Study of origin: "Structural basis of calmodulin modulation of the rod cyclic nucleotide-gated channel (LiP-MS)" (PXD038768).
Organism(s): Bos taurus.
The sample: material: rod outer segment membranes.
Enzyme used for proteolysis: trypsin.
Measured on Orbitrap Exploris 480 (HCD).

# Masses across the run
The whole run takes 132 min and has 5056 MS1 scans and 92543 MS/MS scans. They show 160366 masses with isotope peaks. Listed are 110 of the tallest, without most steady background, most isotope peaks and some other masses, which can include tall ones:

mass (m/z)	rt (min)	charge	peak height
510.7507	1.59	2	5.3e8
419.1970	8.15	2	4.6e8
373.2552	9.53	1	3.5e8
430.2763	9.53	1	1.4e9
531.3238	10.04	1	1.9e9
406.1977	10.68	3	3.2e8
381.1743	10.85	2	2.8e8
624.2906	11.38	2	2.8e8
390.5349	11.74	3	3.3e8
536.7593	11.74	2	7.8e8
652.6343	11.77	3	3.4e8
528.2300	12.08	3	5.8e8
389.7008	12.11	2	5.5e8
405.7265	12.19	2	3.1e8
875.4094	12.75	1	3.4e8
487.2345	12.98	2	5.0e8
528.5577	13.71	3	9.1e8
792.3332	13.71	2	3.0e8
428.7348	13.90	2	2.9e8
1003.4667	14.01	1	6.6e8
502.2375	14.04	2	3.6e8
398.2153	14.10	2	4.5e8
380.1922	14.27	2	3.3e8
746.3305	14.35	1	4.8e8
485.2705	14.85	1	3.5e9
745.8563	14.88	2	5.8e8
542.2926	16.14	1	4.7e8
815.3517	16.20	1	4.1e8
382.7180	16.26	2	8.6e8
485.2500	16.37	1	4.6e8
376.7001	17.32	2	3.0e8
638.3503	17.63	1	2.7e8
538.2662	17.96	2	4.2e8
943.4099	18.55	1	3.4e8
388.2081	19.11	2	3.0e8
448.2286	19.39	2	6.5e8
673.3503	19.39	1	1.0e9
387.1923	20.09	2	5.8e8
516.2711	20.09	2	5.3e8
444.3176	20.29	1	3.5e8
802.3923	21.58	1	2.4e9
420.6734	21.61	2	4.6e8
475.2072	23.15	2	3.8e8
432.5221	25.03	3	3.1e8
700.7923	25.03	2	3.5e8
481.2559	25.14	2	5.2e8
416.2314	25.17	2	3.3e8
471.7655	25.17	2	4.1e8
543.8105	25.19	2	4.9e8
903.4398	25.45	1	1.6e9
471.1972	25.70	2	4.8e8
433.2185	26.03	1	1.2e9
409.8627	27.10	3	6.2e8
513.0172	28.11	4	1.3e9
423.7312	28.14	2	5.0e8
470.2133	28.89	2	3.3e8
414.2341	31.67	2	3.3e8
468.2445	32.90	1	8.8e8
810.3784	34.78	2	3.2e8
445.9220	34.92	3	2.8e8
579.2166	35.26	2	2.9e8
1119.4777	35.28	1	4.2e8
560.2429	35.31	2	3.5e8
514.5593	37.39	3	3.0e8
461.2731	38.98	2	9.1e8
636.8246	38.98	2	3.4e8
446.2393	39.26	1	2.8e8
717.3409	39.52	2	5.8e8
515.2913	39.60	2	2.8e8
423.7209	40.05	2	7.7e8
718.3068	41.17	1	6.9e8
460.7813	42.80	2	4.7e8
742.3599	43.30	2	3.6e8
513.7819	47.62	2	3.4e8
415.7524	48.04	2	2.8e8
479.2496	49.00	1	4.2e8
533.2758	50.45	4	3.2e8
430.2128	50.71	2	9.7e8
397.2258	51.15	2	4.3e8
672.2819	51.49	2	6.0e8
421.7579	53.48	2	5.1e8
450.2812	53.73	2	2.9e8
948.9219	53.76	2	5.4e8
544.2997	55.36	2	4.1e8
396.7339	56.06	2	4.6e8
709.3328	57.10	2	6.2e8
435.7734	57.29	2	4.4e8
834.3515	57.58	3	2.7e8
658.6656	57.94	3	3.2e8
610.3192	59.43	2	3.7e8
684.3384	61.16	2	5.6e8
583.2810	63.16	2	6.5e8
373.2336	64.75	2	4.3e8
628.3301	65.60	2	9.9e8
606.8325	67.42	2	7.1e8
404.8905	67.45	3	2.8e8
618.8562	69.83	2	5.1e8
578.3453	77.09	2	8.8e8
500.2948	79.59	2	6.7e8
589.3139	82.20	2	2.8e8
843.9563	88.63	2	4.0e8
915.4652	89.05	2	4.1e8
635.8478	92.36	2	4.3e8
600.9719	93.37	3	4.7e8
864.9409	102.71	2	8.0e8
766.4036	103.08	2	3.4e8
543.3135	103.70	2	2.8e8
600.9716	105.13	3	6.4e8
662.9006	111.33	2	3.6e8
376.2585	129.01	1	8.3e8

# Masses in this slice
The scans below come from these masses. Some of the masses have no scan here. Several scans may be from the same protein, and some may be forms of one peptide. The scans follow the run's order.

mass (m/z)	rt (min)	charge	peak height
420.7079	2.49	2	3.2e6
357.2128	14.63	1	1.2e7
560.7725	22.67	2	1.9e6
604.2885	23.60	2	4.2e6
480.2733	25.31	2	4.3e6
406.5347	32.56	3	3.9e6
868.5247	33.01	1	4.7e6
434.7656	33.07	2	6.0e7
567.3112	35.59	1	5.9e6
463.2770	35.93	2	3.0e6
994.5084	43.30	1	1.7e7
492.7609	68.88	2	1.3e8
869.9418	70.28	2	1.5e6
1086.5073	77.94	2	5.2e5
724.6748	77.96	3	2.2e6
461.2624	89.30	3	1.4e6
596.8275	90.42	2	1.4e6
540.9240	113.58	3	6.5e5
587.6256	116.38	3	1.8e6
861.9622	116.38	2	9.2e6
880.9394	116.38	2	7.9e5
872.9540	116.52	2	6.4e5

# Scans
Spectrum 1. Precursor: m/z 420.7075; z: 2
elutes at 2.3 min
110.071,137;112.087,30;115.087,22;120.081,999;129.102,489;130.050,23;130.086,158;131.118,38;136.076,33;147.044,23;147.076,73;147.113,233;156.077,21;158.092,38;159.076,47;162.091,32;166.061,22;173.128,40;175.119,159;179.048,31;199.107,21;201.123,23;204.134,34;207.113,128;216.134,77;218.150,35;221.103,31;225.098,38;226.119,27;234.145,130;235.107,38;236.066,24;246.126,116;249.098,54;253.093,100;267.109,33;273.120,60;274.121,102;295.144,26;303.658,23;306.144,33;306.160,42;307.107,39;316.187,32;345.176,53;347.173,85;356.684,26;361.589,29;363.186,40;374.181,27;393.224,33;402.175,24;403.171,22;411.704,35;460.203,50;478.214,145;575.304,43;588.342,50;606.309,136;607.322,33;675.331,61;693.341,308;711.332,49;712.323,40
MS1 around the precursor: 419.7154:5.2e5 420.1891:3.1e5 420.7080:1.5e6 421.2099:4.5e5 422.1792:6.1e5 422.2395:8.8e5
Identified fragments: no assignments
Leading candidate: none found

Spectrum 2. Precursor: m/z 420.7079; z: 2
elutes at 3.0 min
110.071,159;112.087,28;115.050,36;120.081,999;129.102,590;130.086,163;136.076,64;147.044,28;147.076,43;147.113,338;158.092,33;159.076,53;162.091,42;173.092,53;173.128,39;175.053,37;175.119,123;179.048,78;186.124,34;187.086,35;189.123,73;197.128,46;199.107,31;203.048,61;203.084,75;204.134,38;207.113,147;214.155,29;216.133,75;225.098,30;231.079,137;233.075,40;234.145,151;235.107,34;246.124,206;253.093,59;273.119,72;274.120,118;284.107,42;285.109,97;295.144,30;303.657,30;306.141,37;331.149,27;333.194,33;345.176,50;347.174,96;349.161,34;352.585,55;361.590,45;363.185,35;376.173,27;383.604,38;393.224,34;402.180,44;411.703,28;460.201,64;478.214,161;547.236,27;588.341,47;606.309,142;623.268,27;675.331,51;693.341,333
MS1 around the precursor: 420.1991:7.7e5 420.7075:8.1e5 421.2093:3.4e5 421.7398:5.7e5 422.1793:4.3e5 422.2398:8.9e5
Identified fragments: no assignments
Leading candidate: no reliable match

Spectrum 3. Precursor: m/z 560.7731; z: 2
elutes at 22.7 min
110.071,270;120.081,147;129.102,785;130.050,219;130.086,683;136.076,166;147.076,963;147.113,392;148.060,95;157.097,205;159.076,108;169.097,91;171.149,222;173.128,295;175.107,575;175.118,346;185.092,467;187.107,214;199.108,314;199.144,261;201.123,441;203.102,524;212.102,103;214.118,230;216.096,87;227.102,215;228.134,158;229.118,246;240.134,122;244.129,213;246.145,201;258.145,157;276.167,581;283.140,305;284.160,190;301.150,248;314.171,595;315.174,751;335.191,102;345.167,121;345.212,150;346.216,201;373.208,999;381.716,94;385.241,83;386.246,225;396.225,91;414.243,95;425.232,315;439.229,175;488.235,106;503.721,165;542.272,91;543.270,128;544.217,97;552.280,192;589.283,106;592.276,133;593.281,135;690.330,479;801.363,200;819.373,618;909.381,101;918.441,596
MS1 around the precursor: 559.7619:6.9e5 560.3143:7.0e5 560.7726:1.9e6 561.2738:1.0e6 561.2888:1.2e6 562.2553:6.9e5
Identified fragments:
147.113 y_1 +K
373.208 y_3 +PE
488.235 y_4 +D
589.283 y_5 +T
690.330 y_6 +T
819.373 y_7 +E
918.441 y_8 +V
203.102 b_2 +TT
129.102 y_1-H2O
130.086 y_1-NH3
258.145 y_2-H2O
801.363 y_7-H2O
185.092 b_2-H2O
284.160 b_3-H2O
175.107 a_2
Leading candidate: TTVETTDPEK (99%)
Source protein: Rab GDP dissociation inhibitor alpha (GDI1, P21856)

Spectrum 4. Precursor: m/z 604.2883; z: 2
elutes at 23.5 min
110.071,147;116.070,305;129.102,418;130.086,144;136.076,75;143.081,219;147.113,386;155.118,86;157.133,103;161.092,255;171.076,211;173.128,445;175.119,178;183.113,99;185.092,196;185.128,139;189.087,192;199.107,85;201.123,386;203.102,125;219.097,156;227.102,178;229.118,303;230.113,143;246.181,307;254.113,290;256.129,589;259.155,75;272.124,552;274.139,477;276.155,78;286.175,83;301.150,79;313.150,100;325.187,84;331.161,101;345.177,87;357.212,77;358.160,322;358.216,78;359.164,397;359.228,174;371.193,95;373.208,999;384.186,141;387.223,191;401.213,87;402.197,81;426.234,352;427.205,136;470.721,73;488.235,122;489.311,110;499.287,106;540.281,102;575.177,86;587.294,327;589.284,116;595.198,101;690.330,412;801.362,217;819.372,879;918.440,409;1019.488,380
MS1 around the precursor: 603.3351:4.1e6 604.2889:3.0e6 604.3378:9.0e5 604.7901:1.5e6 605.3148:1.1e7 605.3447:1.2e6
Compared with scan 3, this peptide measures about 87.03 Da heavier. Shared peaks include scan 3's y_1, y_3, y_4, y_5, y_6, y_7 and y_8.
Identified fragments:
147.113 y_1 +K
276.155 y_2 +E
373.208 y_3 +P
488.235 y_4 +D
589.284 y_5 +T
690.330 y_6 +T
819.372 y_7 +E
918.440 y_8 +V
1019.488 y_9 +T
189.087 b_2 +ST
129.102 y_1-H2O
130.086 y_1-NH3
801.362 y_7-H2O
171.076 b_2-H2O
272.124 b_3-H2O
371.193 b_4-H2O
161.092 a_2
Leading candidate: STTVETTDPEK (99%)
Source protein: Rab GDP dissociation inhibitor alpha (GDI1, P21856)

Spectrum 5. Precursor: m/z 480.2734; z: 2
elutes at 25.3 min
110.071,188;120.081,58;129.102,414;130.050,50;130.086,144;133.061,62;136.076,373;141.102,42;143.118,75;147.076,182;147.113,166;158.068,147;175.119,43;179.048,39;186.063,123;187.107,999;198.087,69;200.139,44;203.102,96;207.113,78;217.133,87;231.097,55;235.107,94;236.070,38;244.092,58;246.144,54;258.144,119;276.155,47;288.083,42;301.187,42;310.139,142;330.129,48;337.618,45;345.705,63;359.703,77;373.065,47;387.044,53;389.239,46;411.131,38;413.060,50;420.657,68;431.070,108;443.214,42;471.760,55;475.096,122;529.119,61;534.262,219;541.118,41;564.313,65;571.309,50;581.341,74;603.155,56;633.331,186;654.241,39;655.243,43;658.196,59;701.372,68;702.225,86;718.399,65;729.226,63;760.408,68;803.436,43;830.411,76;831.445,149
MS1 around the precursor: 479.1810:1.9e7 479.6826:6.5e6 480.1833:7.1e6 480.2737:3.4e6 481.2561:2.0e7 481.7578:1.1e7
Identified fragments:
147.113 y_1 +K
276.155 y_2 +E
389.239 y_3 +L
760.408 y_6 +EEI
831.445 y_7 +A
200.139 b_2 +KA
571.309 b_5 +EEI
129.102 y_1-H2O
130.086 y_1-NH3
258.144 y_2-H2O
301.187 a_3
471.760 parent-NH3++
Leading candidate: KAEEILEK (85%); other (15%)
Source protein: Large ribosomal subunit protein uL5 (RPL11, Q3T087)

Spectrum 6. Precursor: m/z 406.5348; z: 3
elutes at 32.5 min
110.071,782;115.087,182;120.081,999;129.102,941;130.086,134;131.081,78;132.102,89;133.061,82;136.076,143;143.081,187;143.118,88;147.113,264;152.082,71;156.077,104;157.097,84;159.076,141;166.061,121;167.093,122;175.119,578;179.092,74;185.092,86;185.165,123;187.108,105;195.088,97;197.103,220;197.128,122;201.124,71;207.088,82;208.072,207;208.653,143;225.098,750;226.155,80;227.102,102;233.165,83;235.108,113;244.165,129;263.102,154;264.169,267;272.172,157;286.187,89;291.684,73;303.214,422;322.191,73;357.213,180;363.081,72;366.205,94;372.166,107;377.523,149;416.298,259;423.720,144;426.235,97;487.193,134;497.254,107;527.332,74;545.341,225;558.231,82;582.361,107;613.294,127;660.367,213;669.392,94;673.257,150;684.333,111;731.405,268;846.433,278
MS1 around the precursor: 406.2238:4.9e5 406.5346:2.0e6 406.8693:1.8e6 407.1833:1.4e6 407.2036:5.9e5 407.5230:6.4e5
Identified fragments:
175.119 y_1 +R
303.214 y_2 +K
416.298 y_3 +I
208.653 y_3++
545.341 y_4 +E
660.367 y_5 +D
731.405 y_6 +A
366.205 y_6++
846.433 y_7 +D
423.720 y_7++
497.254 y_8++ +F
377.523 y_9+++ +H
225.098 b_2 +SH
372.166 b_3 +F
487.193 b_4 +D
558.231 b_5 +A
673.257 b_6 +D
286.187 y_2-NH3
527.332 y_4-H2O
264.169 y_4-H2O++
207.088 b_2-H2O
197.103 a_2
235.108 FD-CO internal
263.102 FD internal
110.071 imm(H)
120.081 imm(F)
Leading candidate: SHFDADEIKR (99%)
Source protein: Calcineurin subunit B type 1 (PPP3R1, P63099)

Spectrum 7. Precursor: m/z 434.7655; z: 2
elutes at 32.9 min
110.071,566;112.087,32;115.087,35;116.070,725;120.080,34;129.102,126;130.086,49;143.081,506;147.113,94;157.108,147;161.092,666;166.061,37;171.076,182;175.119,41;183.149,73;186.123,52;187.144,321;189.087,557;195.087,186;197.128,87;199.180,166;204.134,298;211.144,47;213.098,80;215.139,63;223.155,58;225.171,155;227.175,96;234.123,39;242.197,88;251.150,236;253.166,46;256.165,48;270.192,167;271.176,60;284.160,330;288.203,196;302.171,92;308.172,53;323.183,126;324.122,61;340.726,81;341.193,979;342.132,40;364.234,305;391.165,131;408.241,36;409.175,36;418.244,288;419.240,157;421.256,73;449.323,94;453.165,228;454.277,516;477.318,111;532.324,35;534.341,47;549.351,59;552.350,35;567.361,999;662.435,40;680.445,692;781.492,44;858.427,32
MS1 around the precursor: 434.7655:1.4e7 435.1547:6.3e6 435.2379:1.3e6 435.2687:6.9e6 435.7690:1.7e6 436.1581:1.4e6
Identified fragments:
147.113 y_1 +K
204.134 y_2 +G
341.193 y_3 +H
454.277 y_4 +L
567.361 y_5 +L
680.445 y_6 +L
340.726 y_6++
189.087 b_2 +TS
302.171 b_3 +L
129.102 y_1-H2O
130.086 y_1-NH3
186.123 y_2-H2O
323.183 y_3-H2O
171.076 b_2-H2O
284.160 b_3-H2O
161.092 a_2
195.087 HG internal
199.180 LL-CO internal
223.155 LH-CO internal
227.175 LL internal
251.150 LH internal
308.172 LHG internal
364.234 LLH internal
421.256 LLHG internal
477.318 LLLH internal
110.071 imm(H)
Leading candidate: TSLLLHGK (98%)
Source protein: Zinc finger protein 667 (ZNF667, A0AAA9TFK9)

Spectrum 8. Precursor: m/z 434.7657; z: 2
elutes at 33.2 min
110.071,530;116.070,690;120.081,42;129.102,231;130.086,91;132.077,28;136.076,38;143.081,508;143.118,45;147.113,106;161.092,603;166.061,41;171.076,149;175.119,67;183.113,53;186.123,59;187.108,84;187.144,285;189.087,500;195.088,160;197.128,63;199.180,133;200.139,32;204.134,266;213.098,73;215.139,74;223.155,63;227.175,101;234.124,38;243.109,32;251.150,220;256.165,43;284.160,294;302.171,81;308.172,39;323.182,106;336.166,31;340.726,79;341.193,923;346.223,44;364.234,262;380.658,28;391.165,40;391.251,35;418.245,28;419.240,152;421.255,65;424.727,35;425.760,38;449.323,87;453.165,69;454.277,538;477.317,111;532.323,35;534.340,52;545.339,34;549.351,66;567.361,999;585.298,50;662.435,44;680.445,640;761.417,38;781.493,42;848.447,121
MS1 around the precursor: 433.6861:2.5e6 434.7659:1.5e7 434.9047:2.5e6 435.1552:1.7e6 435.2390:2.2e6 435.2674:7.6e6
The same precursor as scan 7 and at about the same time. Recurring here: that scan's b_3, y_1, y_2, y_3, y_4, y_5, y_6 and y_6++.
Identified fragments:
147.113 y_1 +K
204.134 y_2 +G
341.193 y_3 +H
454.277 y_4 +L
567.361 y_5 +L
680.445 y_6 +L
340.726 y_6++
189.087 b_2 +TS
302.171 b_3 +L
129.102 y_1-H2O
130.086 y_1-NH3
186.123 y_2-H2O
187.108 y_2-NH3
323.182 y_3-H2O
171.076 b_2-H2O
284.160 b_3-H2O
161.092 a_2
425.760 parent-H2O++
195.088 HG internal
199.180 LL-CO internal
223.155 LH-CO internal
227.175 LL internal
251.150 LH internal
308.172 LHG internal
364.234 LLH internal
421.255 LLHG internal
477.317 LLLH internal
110.071 imm(H)
Leading candidate: TSLLLHGK (85%); STLLLHGK (15%)
Source protein: Zinc finger protein 667 (ZNF667, A0AAA9TFK9)

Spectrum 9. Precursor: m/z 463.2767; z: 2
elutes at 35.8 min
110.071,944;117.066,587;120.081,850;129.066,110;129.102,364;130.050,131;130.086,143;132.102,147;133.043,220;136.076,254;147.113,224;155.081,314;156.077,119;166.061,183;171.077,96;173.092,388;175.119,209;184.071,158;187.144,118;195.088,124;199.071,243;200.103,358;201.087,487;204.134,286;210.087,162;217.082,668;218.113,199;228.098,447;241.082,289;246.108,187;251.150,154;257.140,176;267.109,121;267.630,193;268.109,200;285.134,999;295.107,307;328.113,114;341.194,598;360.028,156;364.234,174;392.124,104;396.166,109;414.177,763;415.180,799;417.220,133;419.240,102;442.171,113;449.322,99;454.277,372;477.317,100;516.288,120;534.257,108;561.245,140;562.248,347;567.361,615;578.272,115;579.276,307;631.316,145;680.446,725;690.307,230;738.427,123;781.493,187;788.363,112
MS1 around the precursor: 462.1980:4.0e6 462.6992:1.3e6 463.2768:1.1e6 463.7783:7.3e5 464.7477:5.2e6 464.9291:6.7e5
Against scan 8, the neutral mass is about 57.02 Da heavier. The peaks in common include that scan's y_1, y_2, y_3, y_4, y_5 and y_6. Shifted by that mass: scan 8's b_2 to 246.108.
Identified fragments:
147.113 y_1 +K
204.134 y_2 +G
341.194 y_3 +H
454.277 y_4 +L
567.361 y_5 +L
680.446 y_6 +L
246.108 b_2 +[Carbamidomethyl]-TS
129.102 y_1-H2O
130.086 y_1-NH3
228.098 b_2-H2O
218.113 a_2
364.234 LLH internal
477.317 LLLH internal
110.071 imm(H)
Leading candidate: [Carbamidomethyl]-TSLLLHGK (70%); other (30%)
Source protein: Zinc finger protein 667 (ZNF667, A0AAA9TFK9), if the peptide is right

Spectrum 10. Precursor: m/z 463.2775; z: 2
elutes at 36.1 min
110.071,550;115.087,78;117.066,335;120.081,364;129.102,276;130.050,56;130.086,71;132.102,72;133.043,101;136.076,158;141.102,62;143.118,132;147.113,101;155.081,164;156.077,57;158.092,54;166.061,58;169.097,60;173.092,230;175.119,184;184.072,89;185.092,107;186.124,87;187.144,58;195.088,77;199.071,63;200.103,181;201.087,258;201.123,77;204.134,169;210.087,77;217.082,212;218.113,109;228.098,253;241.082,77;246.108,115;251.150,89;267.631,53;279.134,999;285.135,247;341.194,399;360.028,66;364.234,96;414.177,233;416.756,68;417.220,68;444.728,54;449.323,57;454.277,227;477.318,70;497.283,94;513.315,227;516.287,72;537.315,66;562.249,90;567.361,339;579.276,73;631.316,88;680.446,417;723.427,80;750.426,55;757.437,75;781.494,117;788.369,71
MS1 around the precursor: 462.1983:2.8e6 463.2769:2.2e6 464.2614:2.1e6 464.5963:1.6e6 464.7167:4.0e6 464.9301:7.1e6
Against scan 8, the neutral mass is about 57.02 Da heavier. Recurring here: scan 8's y_1, y_2, y_3, y_4, y_5 and y_6. Shifted by that mass: scan 8's b_2 to 246.108.
Identified fragments:
147.113 y_1 +K
204.134 y_2 +G
341.194 y_3 +H
454.277 y_4 +L
567.361 y_5 +L
680.446 y_6 +L
246.108 b_2 +[Carbamidomethyl]-TS
129.102 y_1-H2O
130.086 y_1-NH3
186.124 y_2-H2O
228.098 b_2-H2O
218.113 a_2
364.234 LLH internal
477.318 LLLH internal
110.071 imm(H)
Leading candidate: [Carbamidomethyl]-TSLLLHGK (70%); other (30%)
Source protein: Zinc finger protein 667 (ZNF667, A0AAA9TFK9), if the peptide is right

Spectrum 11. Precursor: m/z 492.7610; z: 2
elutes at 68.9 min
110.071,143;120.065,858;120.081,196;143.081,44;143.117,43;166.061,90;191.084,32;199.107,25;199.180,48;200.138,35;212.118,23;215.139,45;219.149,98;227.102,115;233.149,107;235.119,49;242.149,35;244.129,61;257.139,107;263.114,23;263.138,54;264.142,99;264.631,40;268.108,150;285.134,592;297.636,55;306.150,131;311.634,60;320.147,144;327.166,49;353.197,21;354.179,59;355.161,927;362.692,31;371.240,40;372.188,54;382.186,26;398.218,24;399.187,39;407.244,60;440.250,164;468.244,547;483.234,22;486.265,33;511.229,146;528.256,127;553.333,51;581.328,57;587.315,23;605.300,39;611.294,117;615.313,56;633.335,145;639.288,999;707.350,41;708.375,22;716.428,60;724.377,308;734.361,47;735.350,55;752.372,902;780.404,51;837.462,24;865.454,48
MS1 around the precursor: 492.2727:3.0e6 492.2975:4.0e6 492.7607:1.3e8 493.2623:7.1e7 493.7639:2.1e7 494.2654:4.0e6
Identified fragments: no assignments
Leading candidate: none found

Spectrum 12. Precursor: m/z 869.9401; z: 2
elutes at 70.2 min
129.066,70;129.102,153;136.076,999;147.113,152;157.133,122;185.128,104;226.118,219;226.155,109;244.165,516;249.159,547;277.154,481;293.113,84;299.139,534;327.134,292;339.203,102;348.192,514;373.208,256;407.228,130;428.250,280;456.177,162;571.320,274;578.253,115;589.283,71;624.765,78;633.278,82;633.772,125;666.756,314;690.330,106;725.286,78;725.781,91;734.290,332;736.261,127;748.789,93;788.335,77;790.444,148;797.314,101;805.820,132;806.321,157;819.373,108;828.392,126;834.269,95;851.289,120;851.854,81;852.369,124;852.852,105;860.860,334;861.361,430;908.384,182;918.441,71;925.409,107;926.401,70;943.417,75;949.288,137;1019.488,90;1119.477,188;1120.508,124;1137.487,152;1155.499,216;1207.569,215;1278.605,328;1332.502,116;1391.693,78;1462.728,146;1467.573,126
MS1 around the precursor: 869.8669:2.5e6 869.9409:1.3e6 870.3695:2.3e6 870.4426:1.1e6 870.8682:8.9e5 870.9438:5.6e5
Against scan 4, this peptide measures about 531.30 Da heavier. The peaks in common include that scan's y_1, y_3, y_5, y_6, y_7, y_8 and y_9.
Identified fragments:
147.113 y_1 +K
373.208 y_3 +PE
589.283 y_5 +TD
690.330 y_6 +T
819.373 y_7 +E
918.441 y_8 +V
1019.488 y_9 +T
1207.569 y_11 +ST
1278.605 y_12 +A
1391.693 y_13 +I
1462.728 y_14 +A
277.154 b_2 +YI
348.192 b_3 +A
129.102 y_1-H2O
249.159 a_2
136.076 imm(Y)
Leading candidate: YIAIASTTVETTDPEK (75%); YIAIASTTVETTDEPK (20%)
Source protein: Rab GDP dissociation inhibitor alpha (GDI1, P21856), if the peptide is right

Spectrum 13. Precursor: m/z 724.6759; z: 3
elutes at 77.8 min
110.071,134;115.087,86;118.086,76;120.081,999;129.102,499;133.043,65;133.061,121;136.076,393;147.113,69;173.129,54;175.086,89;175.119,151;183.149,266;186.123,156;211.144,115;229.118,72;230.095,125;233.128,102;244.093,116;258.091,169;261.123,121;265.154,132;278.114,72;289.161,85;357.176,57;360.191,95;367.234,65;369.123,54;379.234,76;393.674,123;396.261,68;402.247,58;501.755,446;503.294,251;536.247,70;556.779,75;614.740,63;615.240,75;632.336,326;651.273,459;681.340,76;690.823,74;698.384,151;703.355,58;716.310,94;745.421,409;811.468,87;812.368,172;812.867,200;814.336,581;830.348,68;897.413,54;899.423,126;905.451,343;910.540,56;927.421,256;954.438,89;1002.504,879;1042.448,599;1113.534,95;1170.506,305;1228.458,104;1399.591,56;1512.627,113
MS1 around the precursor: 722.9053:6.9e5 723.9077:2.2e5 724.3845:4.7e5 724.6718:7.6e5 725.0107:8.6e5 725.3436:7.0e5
Identified fragments:
175.119 y_1 +R
289.161 y_2 +N
402.247 y_3 +I
503.294 y_4 +T
632.336 y_5 +E
745.421 y_6 +L
905.451 y_7 +C[Carbamidomethyl]
1002.504 y_8 +P
501.755 y_8++
536.247 b_4
651.273 b_5 +D
814.336 b_6 +Y
927.421 b_7 +L
1042.448 b_8 +D
1170.506 b_9 +Q
1113.534 y_9-NH3
556.779 y_9-H2O++
899.423 a_7
229.118 LD internal
230.095 PC[Carbamidomethyl]-CO internal
244.093 DQ internal
258.091 PC[Carbamidomethyl] internal
357.176 LDQ internal
133.043 imm(C(cam))
136.076 imm(Y)
Leading candidate: YRTDDYLDQPC[Carbamidomethyl]LETINR (99%)
Source protein: Rab GDP dissociation inhibitor alpha (GDI1, P21856)

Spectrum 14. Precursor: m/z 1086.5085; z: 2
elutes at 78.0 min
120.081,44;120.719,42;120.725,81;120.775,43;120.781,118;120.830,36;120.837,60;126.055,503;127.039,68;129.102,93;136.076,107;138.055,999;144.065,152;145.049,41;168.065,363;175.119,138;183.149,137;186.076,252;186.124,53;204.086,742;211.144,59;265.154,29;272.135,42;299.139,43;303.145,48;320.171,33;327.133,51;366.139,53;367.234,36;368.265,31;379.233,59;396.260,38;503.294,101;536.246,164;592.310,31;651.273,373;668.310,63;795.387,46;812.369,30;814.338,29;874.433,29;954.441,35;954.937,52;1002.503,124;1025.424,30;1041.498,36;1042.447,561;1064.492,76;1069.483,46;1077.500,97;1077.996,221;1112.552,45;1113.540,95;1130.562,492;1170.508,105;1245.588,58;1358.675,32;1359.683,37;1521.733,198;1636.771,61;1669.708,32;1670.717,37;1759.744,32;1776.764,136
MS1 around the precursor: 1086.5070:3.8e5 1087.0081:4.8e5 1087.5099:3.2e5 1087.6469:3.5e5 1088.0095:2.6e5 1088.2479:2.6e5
The same neutral mass as scan 13, at another charge and at about the same time. Shared peaks include that scan's b_4, b_5, b_6, b_8, b_9, y_1, y_4 and y_8.
Identified fragments:
175.119 y_1 +R
503.294 y_4 +TIN
1002.503 y_8
1130.562 y_9 +Q
1245.588 y_10 +D
1358.675 y_11 +L
1521.733 y_12 +Y
1636.771 y_13 +D
320.171 b_2 +YR
536.246 b_4 +TD
651.273 b_5 +D
814.338 b_6 +Y
1042.447 b_8 +LD
1170.508 b_9 +Q
1669.708 b_13
272.135 y_2-NH3
1112.552 y_9-H2O
1113.540 y_9-NH3
303.145 b_2-NH3
1025.424 b_8-NH3
1077.500 parent-H2O++
1077.996 parent-NH3++
136.076 imm(Y)
1359.683 y_11 M+1
1670.717 b_13 M+1
Leading candidate: YRTDDYLDQPC[Carbamidomethyl]LETINR (99%)
Source protein: Rab GDP dissociation inhibitor alpha (GDI1, P21856)

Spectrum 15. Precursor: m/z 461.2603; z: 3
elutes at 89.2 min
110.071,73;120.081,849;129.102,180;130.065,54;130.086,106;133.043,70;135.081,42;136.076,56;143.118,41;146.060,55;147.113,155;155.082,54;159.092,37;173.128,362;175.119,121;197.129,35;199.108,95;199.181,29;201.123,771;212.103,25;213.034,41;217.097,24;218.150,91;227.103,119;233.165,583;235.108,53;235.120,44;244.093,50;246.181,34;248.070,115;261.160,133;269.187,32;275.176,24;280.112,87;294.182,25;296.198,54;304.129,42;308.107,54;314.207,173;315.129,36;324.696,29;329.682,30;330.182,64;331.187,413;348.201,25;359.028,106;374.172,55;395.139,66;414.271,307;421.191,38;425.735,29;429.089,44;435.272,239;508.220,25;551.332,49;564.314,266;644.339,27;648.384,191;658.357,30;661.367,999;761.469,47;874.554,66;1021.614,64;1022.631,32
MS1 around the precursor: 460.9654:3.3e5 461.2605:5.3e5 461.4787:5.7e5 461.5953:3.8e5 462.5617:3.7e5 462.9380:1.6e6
Identified fragments:
147.113 y_1 +K
414.271 y_4 +PGL
551.332 y_5 +H
648.384 y_6 +P
324.696 y_6++
761.469 y_7 +L
874.554 y_8 +L
1021.614 y_9 +F
201.123 b_2 +IS
508.220 b_4 +C[Carbamidomethyl]F
129.102 y_1-H2O
130.086 y_1-NH3
173.128 a_2
348.201 LPH internal
395.139 SC[Carbamidomethyl]F internal
421.191 C[Carbamidomethyl]FL internal
110.071 imm(H)
120.081 imm(F)
133.043 imm(C(cam))
Leading candidate: ISC[Carbamidomethyl]FLLPHPGLK (99%)
Source protein: Atlastin-1 (ATL1, Q58D72)

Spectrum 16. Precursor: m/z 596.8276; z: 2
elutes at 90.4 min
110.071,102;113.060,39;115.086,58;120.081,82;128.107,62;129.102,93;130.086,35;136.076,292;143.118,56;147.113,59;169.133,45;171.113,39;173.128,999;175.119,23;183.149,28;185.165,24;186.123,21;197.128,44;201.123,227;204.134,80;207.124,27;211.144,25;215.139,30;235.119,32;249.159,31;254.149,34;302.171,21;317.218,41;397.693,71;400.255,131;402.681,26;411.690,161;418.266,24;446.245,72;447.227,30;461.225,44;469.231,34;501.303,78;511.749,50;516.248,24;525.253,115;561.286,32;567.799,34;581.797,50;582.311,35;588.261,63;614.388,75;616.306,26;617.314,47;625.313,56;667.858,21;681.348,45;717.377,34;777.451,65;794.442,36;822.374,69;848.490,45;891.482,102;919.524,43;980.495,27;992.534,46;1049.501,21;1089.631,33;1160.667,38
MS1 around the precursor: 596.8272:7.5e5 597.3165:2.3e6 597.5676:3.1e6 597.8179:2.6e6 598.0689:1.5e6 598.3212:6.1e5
Identified fragments:
147.113 y_1 +K
681.348 y_5
891.482 y_7 +PL
446.245 y_7++
992.534 y_8 +T
201.123 b_2 +SI
302.171 b_3 +T
129.102 y_1-H2O
130.086 y_1-NH3
173.128 a_2
183.149 PL-CO internal
197.128 IT-H2O internal
211.144 PL internal
215.139 IT internal
469.231 PLEE internal
582.311 PLEEL internal
136.076 imm(Y)
Leading candidate: SITPLEELYK (98%)
Source protein: Rab GDP dissociation inhibitor alpha (GDI1, P21856)

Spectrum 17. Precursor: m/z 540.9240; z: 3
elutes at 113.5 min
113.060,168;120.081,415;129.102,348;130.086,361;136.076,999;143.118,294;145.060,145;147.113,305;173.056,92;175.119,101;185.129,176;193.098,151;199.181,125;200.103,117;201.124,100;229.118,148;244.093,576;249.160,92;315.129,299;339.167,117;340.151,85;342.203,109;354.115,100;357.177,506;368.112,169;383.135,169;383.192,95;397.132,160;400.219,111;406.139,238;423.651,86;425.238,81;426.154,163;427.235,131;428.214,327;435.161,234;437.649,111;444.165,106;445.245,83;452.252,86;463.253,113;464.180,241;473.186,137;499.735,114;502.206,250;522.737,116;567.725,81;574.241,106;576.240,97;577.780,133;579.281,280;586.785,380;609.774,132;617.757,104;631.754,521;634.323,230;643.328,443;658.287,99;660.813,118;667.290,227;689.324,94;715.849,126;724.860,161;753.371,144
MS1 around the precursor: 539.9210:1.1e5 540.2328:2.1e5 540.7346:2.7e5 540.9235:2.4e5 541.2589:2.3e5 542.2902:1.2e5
Identified fragments:
147.113 y_1 +K
586.785 y_10++
643.328 y_11++ +I
724.860 y_12++ +Y
753.371 y_13++ +G
173.056 b_2 +DG
129.102 y_1-H2O
130.086 y_1-NH3
577.780 y_10-H2O++
634.323 y_11-H2O++
715.849 y_12-H2O++
145.060 a_2
120.081 imm(F)
136.076 imm(Y)
Leading candidate: DGYISNGELFQVLK with a calcium ion in place of two protons (+37.947 Da); the site is not settled (35%); other (65%)
Source protein: Calcineurin subunit B type 1 (PPP3R1, P63099) (or a close relative), if the peptide is right

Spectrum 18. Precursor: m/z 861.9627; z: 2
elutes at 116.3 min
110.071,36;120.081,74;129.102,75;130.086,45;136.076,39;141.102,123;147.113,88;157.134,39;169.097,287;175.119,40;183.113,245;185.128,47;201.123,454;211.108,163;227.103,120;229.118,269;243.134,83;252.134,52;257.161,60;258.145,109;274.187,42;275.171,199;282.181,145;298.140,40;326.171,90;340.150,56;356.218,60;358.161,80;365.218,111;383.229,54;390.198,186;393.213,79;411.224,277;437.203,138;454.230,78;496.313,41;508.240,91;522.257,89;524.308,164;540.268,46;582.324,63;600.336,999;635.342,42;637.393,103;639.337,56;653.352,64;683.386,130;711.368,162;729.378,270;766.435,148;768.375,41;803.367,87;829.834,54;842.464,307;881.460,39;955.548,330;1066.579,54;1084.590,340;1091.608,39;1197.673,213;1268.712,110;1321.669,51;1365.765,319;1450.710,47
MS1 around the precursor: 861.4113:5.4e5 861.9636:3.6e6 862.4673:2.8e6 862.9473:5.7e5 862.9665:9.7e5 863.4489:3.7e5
Identified fragments:
147.113 y_1 +K
275.171 y_2 +Q
390.198 y_3 +D
600.336 y_5 +PI
729.378 y_6 +E
842.464 y_7 +L
955.548 y_8 +L
1084.590 y_9 +E
1197.673 y_10 +L
1268.712 y_11 +A
1365.765 y_12 +P
683.386 y_12++
229.118 b_2 +EV
358.161 b_3 +E
639.337 b_6 +PAL
768.375 b_7 +E
881.460 b_8 +L
129.102 y_1-H2O
130.086 y_1-NH3
257.161 y_2-H2O
258.145 y_2-NH3
582.324 y_5-H2O
711.368 y_6-H2O
1066.579 y_9-H2O
211.108 b_2-H2O
340.150 b_3-H2O
437.203 b_4-H2O
508.240 b_5-H2O
201.123 a_2
141.102 PA-CO internal
157.134 AL-CO internal
169.097 PA internal
185.128 AL internal
227.103 EP internal
243.134 LE internal
282.181 PAL internal
298.140 EPA internal
326.171 VEP internal
356.218 LEL internal
411.224 EPAL internal
454.230 PIDQ internal
524.308 PALEL internal
637.393 PALELL internal
Leading candidate: EVEPALELLEPIDQK (99%)
Source protein: Rab GDP dissociation inhibitor alpha (GDI1, P21856)

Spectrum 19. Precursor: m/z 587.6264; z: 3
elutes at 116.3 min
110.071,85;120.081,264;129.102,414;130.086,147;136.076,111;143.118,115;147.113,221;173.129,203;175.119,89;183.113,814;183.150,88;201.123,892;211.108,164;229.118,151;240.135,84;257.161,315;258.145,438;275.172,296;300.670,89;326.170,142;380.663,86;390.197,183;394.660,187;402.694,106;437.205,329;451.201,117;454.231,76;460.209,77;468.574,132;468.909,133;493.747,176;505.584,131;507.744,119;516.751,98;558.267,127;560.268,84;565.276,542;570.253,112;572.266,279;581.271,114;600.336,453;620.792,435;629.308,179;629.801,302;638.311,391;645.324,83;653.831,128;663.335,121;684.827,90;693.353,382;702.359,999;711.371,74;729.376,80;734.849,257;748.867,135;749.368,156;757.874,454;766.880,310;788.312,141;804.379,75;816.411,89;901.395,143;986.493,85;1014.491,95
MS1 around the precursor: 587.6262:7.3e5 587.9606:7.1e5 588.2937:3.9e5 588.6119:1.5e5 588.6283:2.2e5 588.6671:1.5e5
Relative to scan 18, this peptide measures about 37.95 Da heavier. The peaks in common include scan 18's b_2, y_1, y_2, y_3, y_5 and y_6. Shifted by that mass, divided by the ion's charge: scan 18's y_12++ to 702.359.
Identified fragments:
147.113 y_1 +K
275.172 y_2 +Q
390.197 y_3 +D
600.336 y_5 +PI
300.670 y_5++
729.376 y_6 +E
653.831 y_11++
702.359 y_12++ +P
468.574 y_12+++
766.880 y_13++ +E
816.411 y_14++ +V
229.118 b_2 +EV
129.102 y_1-H2O
130.086 y_1-NH3
257.161 y_2-H2O
258.145 y_2-NH3
711.371 y_6-H2O
645.324 y_11-NH3++
693.353 y_12-H2O++
757.874 y_13-H2O++
211.108 b_2-H2O
437.205 b_4-H2O
788.312 b_7-H2O
901.395 b_8-H2O
201.123 a_2
326.170 VEP internal
454.231 PIDQ internal
468.909 y_12+++ M+1
Leading candidate: EVEPALELLEPIDQK + a calcium ion in place of two protons (+37.947 Da) (site open) (90%)
Source protein: Rab GDP dissociation inhibitor alpha (GDI1, P21856)

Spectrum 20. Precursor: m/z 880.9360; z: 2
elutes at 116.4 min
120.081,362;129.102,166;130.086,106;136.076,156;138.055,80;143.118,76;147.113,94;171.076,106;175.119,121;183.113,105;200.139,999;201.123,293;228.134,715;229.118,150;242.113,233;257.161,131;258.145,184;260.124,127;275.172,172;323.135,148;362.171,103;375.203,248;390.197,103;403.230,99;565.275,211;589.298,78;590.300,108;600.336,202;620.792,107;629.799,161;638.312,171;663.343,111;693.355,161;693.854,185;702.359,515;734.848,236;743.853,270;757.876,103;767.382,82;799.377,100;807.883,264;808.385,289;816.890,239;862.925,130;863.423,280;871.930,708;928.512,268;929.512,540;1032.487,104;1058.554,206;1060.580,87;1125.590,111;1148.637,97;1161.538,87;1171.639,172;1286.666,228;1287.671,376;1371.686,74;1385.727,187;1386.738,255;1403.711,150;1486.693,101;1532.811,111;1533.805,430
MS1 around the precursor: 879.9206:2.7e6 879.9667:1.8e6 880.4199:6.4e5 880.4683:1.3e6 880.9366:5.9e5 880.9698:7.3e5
The same neutral mass as scan 19, at another charge and at about the same time. Recurring here: scan 19's b_2, y_1, y_2, y_3, y_5 and y_12++.
Identified fragments:
147.113 y_1 +K
275.172 y_2 +Q
390.197 y_3 +D
600.336 y_5 +PI
1403.711 y_12
702.359 y_12++
229.118 b_2 +EV
1032.487 b_9
1161.538 b_10 +E
1371.686 b_12 +PI
1486.693 b_13 +D
129.102 y_1-H2O
130.086 y_1-NH3
257.161 y_2-H2O
258.145 y_2-NH3
693.355 y_12-H2O++
693.854 y_12-NH3++
757.876 y_13-H2O++
201.123 a_2
871.930 parent-H2O++
Leading candidate: EVEPALELLEPIDQK, carrying a calcium ion in place of two protons (+37.947 Da) at an undetermined site (90%)
Source protein: Rab GDP dissociation inhibitor alpha (GDI1, P21856)

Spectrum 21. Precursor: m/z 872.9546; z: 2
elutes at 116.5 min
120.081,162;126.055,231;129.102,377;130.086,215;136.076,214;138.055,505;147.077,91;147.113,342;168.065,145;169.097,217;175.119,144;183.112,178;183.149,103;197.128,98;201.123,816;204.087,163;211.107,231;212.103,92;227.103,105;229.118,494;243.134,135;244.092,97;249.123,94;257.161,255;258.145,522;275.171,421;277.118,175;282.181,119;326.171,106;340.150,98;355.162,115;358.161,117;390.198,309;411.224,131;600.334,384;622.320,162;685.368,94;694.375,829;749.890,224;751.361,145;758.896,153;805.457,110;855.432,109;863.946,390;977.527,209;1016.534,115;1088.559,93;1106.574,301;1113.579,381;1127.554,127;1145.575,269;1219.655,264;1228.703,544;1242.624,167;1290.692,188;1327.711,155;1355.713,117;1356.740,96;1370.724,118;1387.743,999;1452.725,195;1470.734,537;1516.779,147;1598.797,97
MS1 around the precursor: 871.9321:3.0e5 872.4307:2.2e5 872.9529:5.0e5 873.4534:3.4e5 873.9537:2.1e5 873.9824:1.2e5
Relative to scan 18, the neutral mass is about 21.98 Da heavier. Shared peaks include scan 18's b_2, b_3, y_1, y_2, y_3 and y_5. Shifted by that mass: scan 18's y_6 to 751.361, y_8 to 977.527, y_9 to 1106.574, y_10 to 1219.655, y_11 to 1290.692.
Identified fragments:
147.113 y_1 +K
275.171 y_2 +Q
390.198 y_3 +D
600.334 y_5 +PI
751.361 y_6 +E[Cation:Na]
977.527 y_8 +LL
1106.574 y_9 +E
1219.655 y_10 +L
1290.692 y_11 +A
1387.743 y_12 +P
694.375 y_12++
1516.779 y_13 +E
758.896 y_13++
229.118 b_2 +EV
358.161 b_3 +E
1145.575 b_10
1242.624 b_11 +P
1355.713 b_12 +I
1470.734 b_13 +D
1598.797 b_14 +Q
129.102 y_1-H2O
130.086 y_1-NH3
257.161 y_2-H2O
258.145 y_2-NH3
1088.559 y_9-H2O
1370.724 y_12-NH3
685.368 y_12-H2O++
749.890 y_13-H2O++
211.107 b_2-H2O
340.150 b_3-H2O
1127.554 b_10-H2O
1452.725 b_13-H2O
201.123 a_2
1327.711 a_12
863.946 parent-H2O++
169.097 PA internal
227.103 EP internal
243.134 LE internal
244.092 DQ internal
282.181 PAL internal
326.171 VEP internal
411.224 EPAL internal
Leading candidate: EVEPALELLEPIDQK plus a sodium ion in place of a proton (+21.982 Da), site not determined (90%)
Source protein: Rab GDP dissociation inhibitor alpha (GDI1, P21856)

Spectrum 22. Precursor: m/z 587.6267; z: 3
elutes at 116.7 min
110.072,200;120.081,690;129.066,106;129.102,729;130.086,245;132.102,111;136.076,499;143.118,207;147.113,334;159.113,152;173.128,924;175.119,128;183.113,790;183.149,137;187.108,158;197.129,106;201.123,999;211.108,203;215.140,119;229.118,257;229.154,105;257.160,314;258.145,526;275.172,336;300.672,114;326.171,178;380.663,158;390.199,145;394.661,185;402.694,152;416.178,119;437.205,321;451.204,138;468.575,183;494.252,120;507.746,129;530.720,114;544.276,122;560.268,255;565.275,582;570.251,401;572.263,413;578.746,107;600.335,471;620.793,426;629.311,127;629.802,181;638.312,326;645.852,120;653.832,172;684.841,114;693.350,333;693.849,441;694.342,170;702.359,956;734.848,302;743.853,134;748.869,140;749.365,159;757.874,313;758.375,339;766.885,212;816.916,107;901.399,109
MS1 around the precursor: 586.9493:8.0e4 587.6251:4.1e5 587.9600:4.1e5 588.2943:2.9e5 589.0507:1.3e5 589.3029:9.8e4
The same neutral mass as scan 20, in a different charge state and at about the same time. The peaks in common include that scan's b_2, y_1, y_2, y_3, y_5 and y_12++.
Identified fragments:
147.113 y_1 +K
275.172 y_2 +Q
390.199 y_3 +D
600.335 y_5 +PI
300.672 y_5++
653.832 y_11++
702.359 y_12++ +P
468.575 y_12+++
766.885 y_13++ +E
229.118 b_2 +EV
129.102 y_1-H2O
130.086 y_1-NH3
257.160 y_2-H2O
258.145 y_2-NH3
693.350 y_12-H2O++
693.849 y_12-NH3++
757.874 y_13-H2O++
211.108 b_2-H2O
437.205 b_4-H2O
901.399 b_8-H2O
201.123 a_2
326.171 VEP internal
758.375 y_13-H2O++ M+1
Leading candidate: EVEPALELLEPIDQK + a calcium ion in place of two protons (+37.947 Da) (site open) (90%)
Source protein: Rab GDP dissociation inhibitor alpha (GDI1, P21856)

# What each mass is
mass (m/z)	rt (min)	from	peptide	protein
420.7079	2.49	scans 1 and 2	unknown	-
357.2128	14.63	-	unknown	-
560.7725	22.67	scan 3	TTVETTDPEK	GDI1
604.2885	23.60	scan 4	STTVETTDPEK	GDI1
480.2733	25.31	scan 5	KAEEILEK	RPL11
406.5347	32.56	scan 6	SHFDADEIKR	PPP3R1
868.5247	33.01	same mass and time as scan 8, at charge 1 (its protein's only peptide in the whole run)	TSLLLHGK	ZNF667 (rests on one peptide)
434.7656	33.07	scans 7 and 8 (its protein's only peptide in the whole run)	TSLLLHGK	ZNF667 (rests on one peptide)
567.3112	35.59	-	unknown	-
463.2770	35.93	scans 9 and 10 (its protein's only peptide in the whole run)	[Carbamidomethyl]-TSLLLHGK (uncertain)	ZNF667, if the peptide is right (rests on one peptide)
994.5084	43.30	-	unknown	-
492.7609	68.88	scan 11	unknown	-
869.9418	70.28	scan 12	YIAIASTTVETTDPEK (uncertain)	GDI1, if the peptide is right
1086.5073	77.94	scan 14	YRTDDYLDQPC[Carbamidomethyl]LETINR	GDI1
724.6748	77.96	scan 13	YRTDDYLDQPC[Carbamidomethyl]LETINR	GDI1
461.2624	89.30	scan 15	ISC[Carbamidomethyl]FLLPHPGLK	ATL1
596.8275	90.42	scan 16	SITPLEELYK	GDI1
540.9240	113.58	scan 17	DGYISNGELFQVLK with a calcium ion in place of two protons (+37.947 Da); the site is not settled (only a guess)	PPP3R1 (or a close relative), if the peptide is right
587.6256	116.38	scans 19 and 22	EVEPALELLEPIDQK + a calcium ion in place of two protons (+37.947 Da) (site open)	GDI1
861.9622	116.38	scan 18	EVEPALELLEPIDQK	GDI1
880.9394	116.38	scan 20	EVEPALELLEPIDQK plus a calcium ion in place of two protons (+37.947 Da), site not determined	GDI1
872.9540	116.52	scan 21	EVEPALELLEPIDQK plus a sodium ion in place of a proton (+21.982 Da), site not determined	GDI1

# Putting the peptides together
- Scans 3, 4, 13, 14, 16, 18, 19, 20, 21 and 22: 5 peptides of Rab GDP dissociation inhibitor alpha (GDI1, P21856). These scans cover residues 45-54, 192-208 and 354-379 of its 447 residues. Scan 12 may belong here too.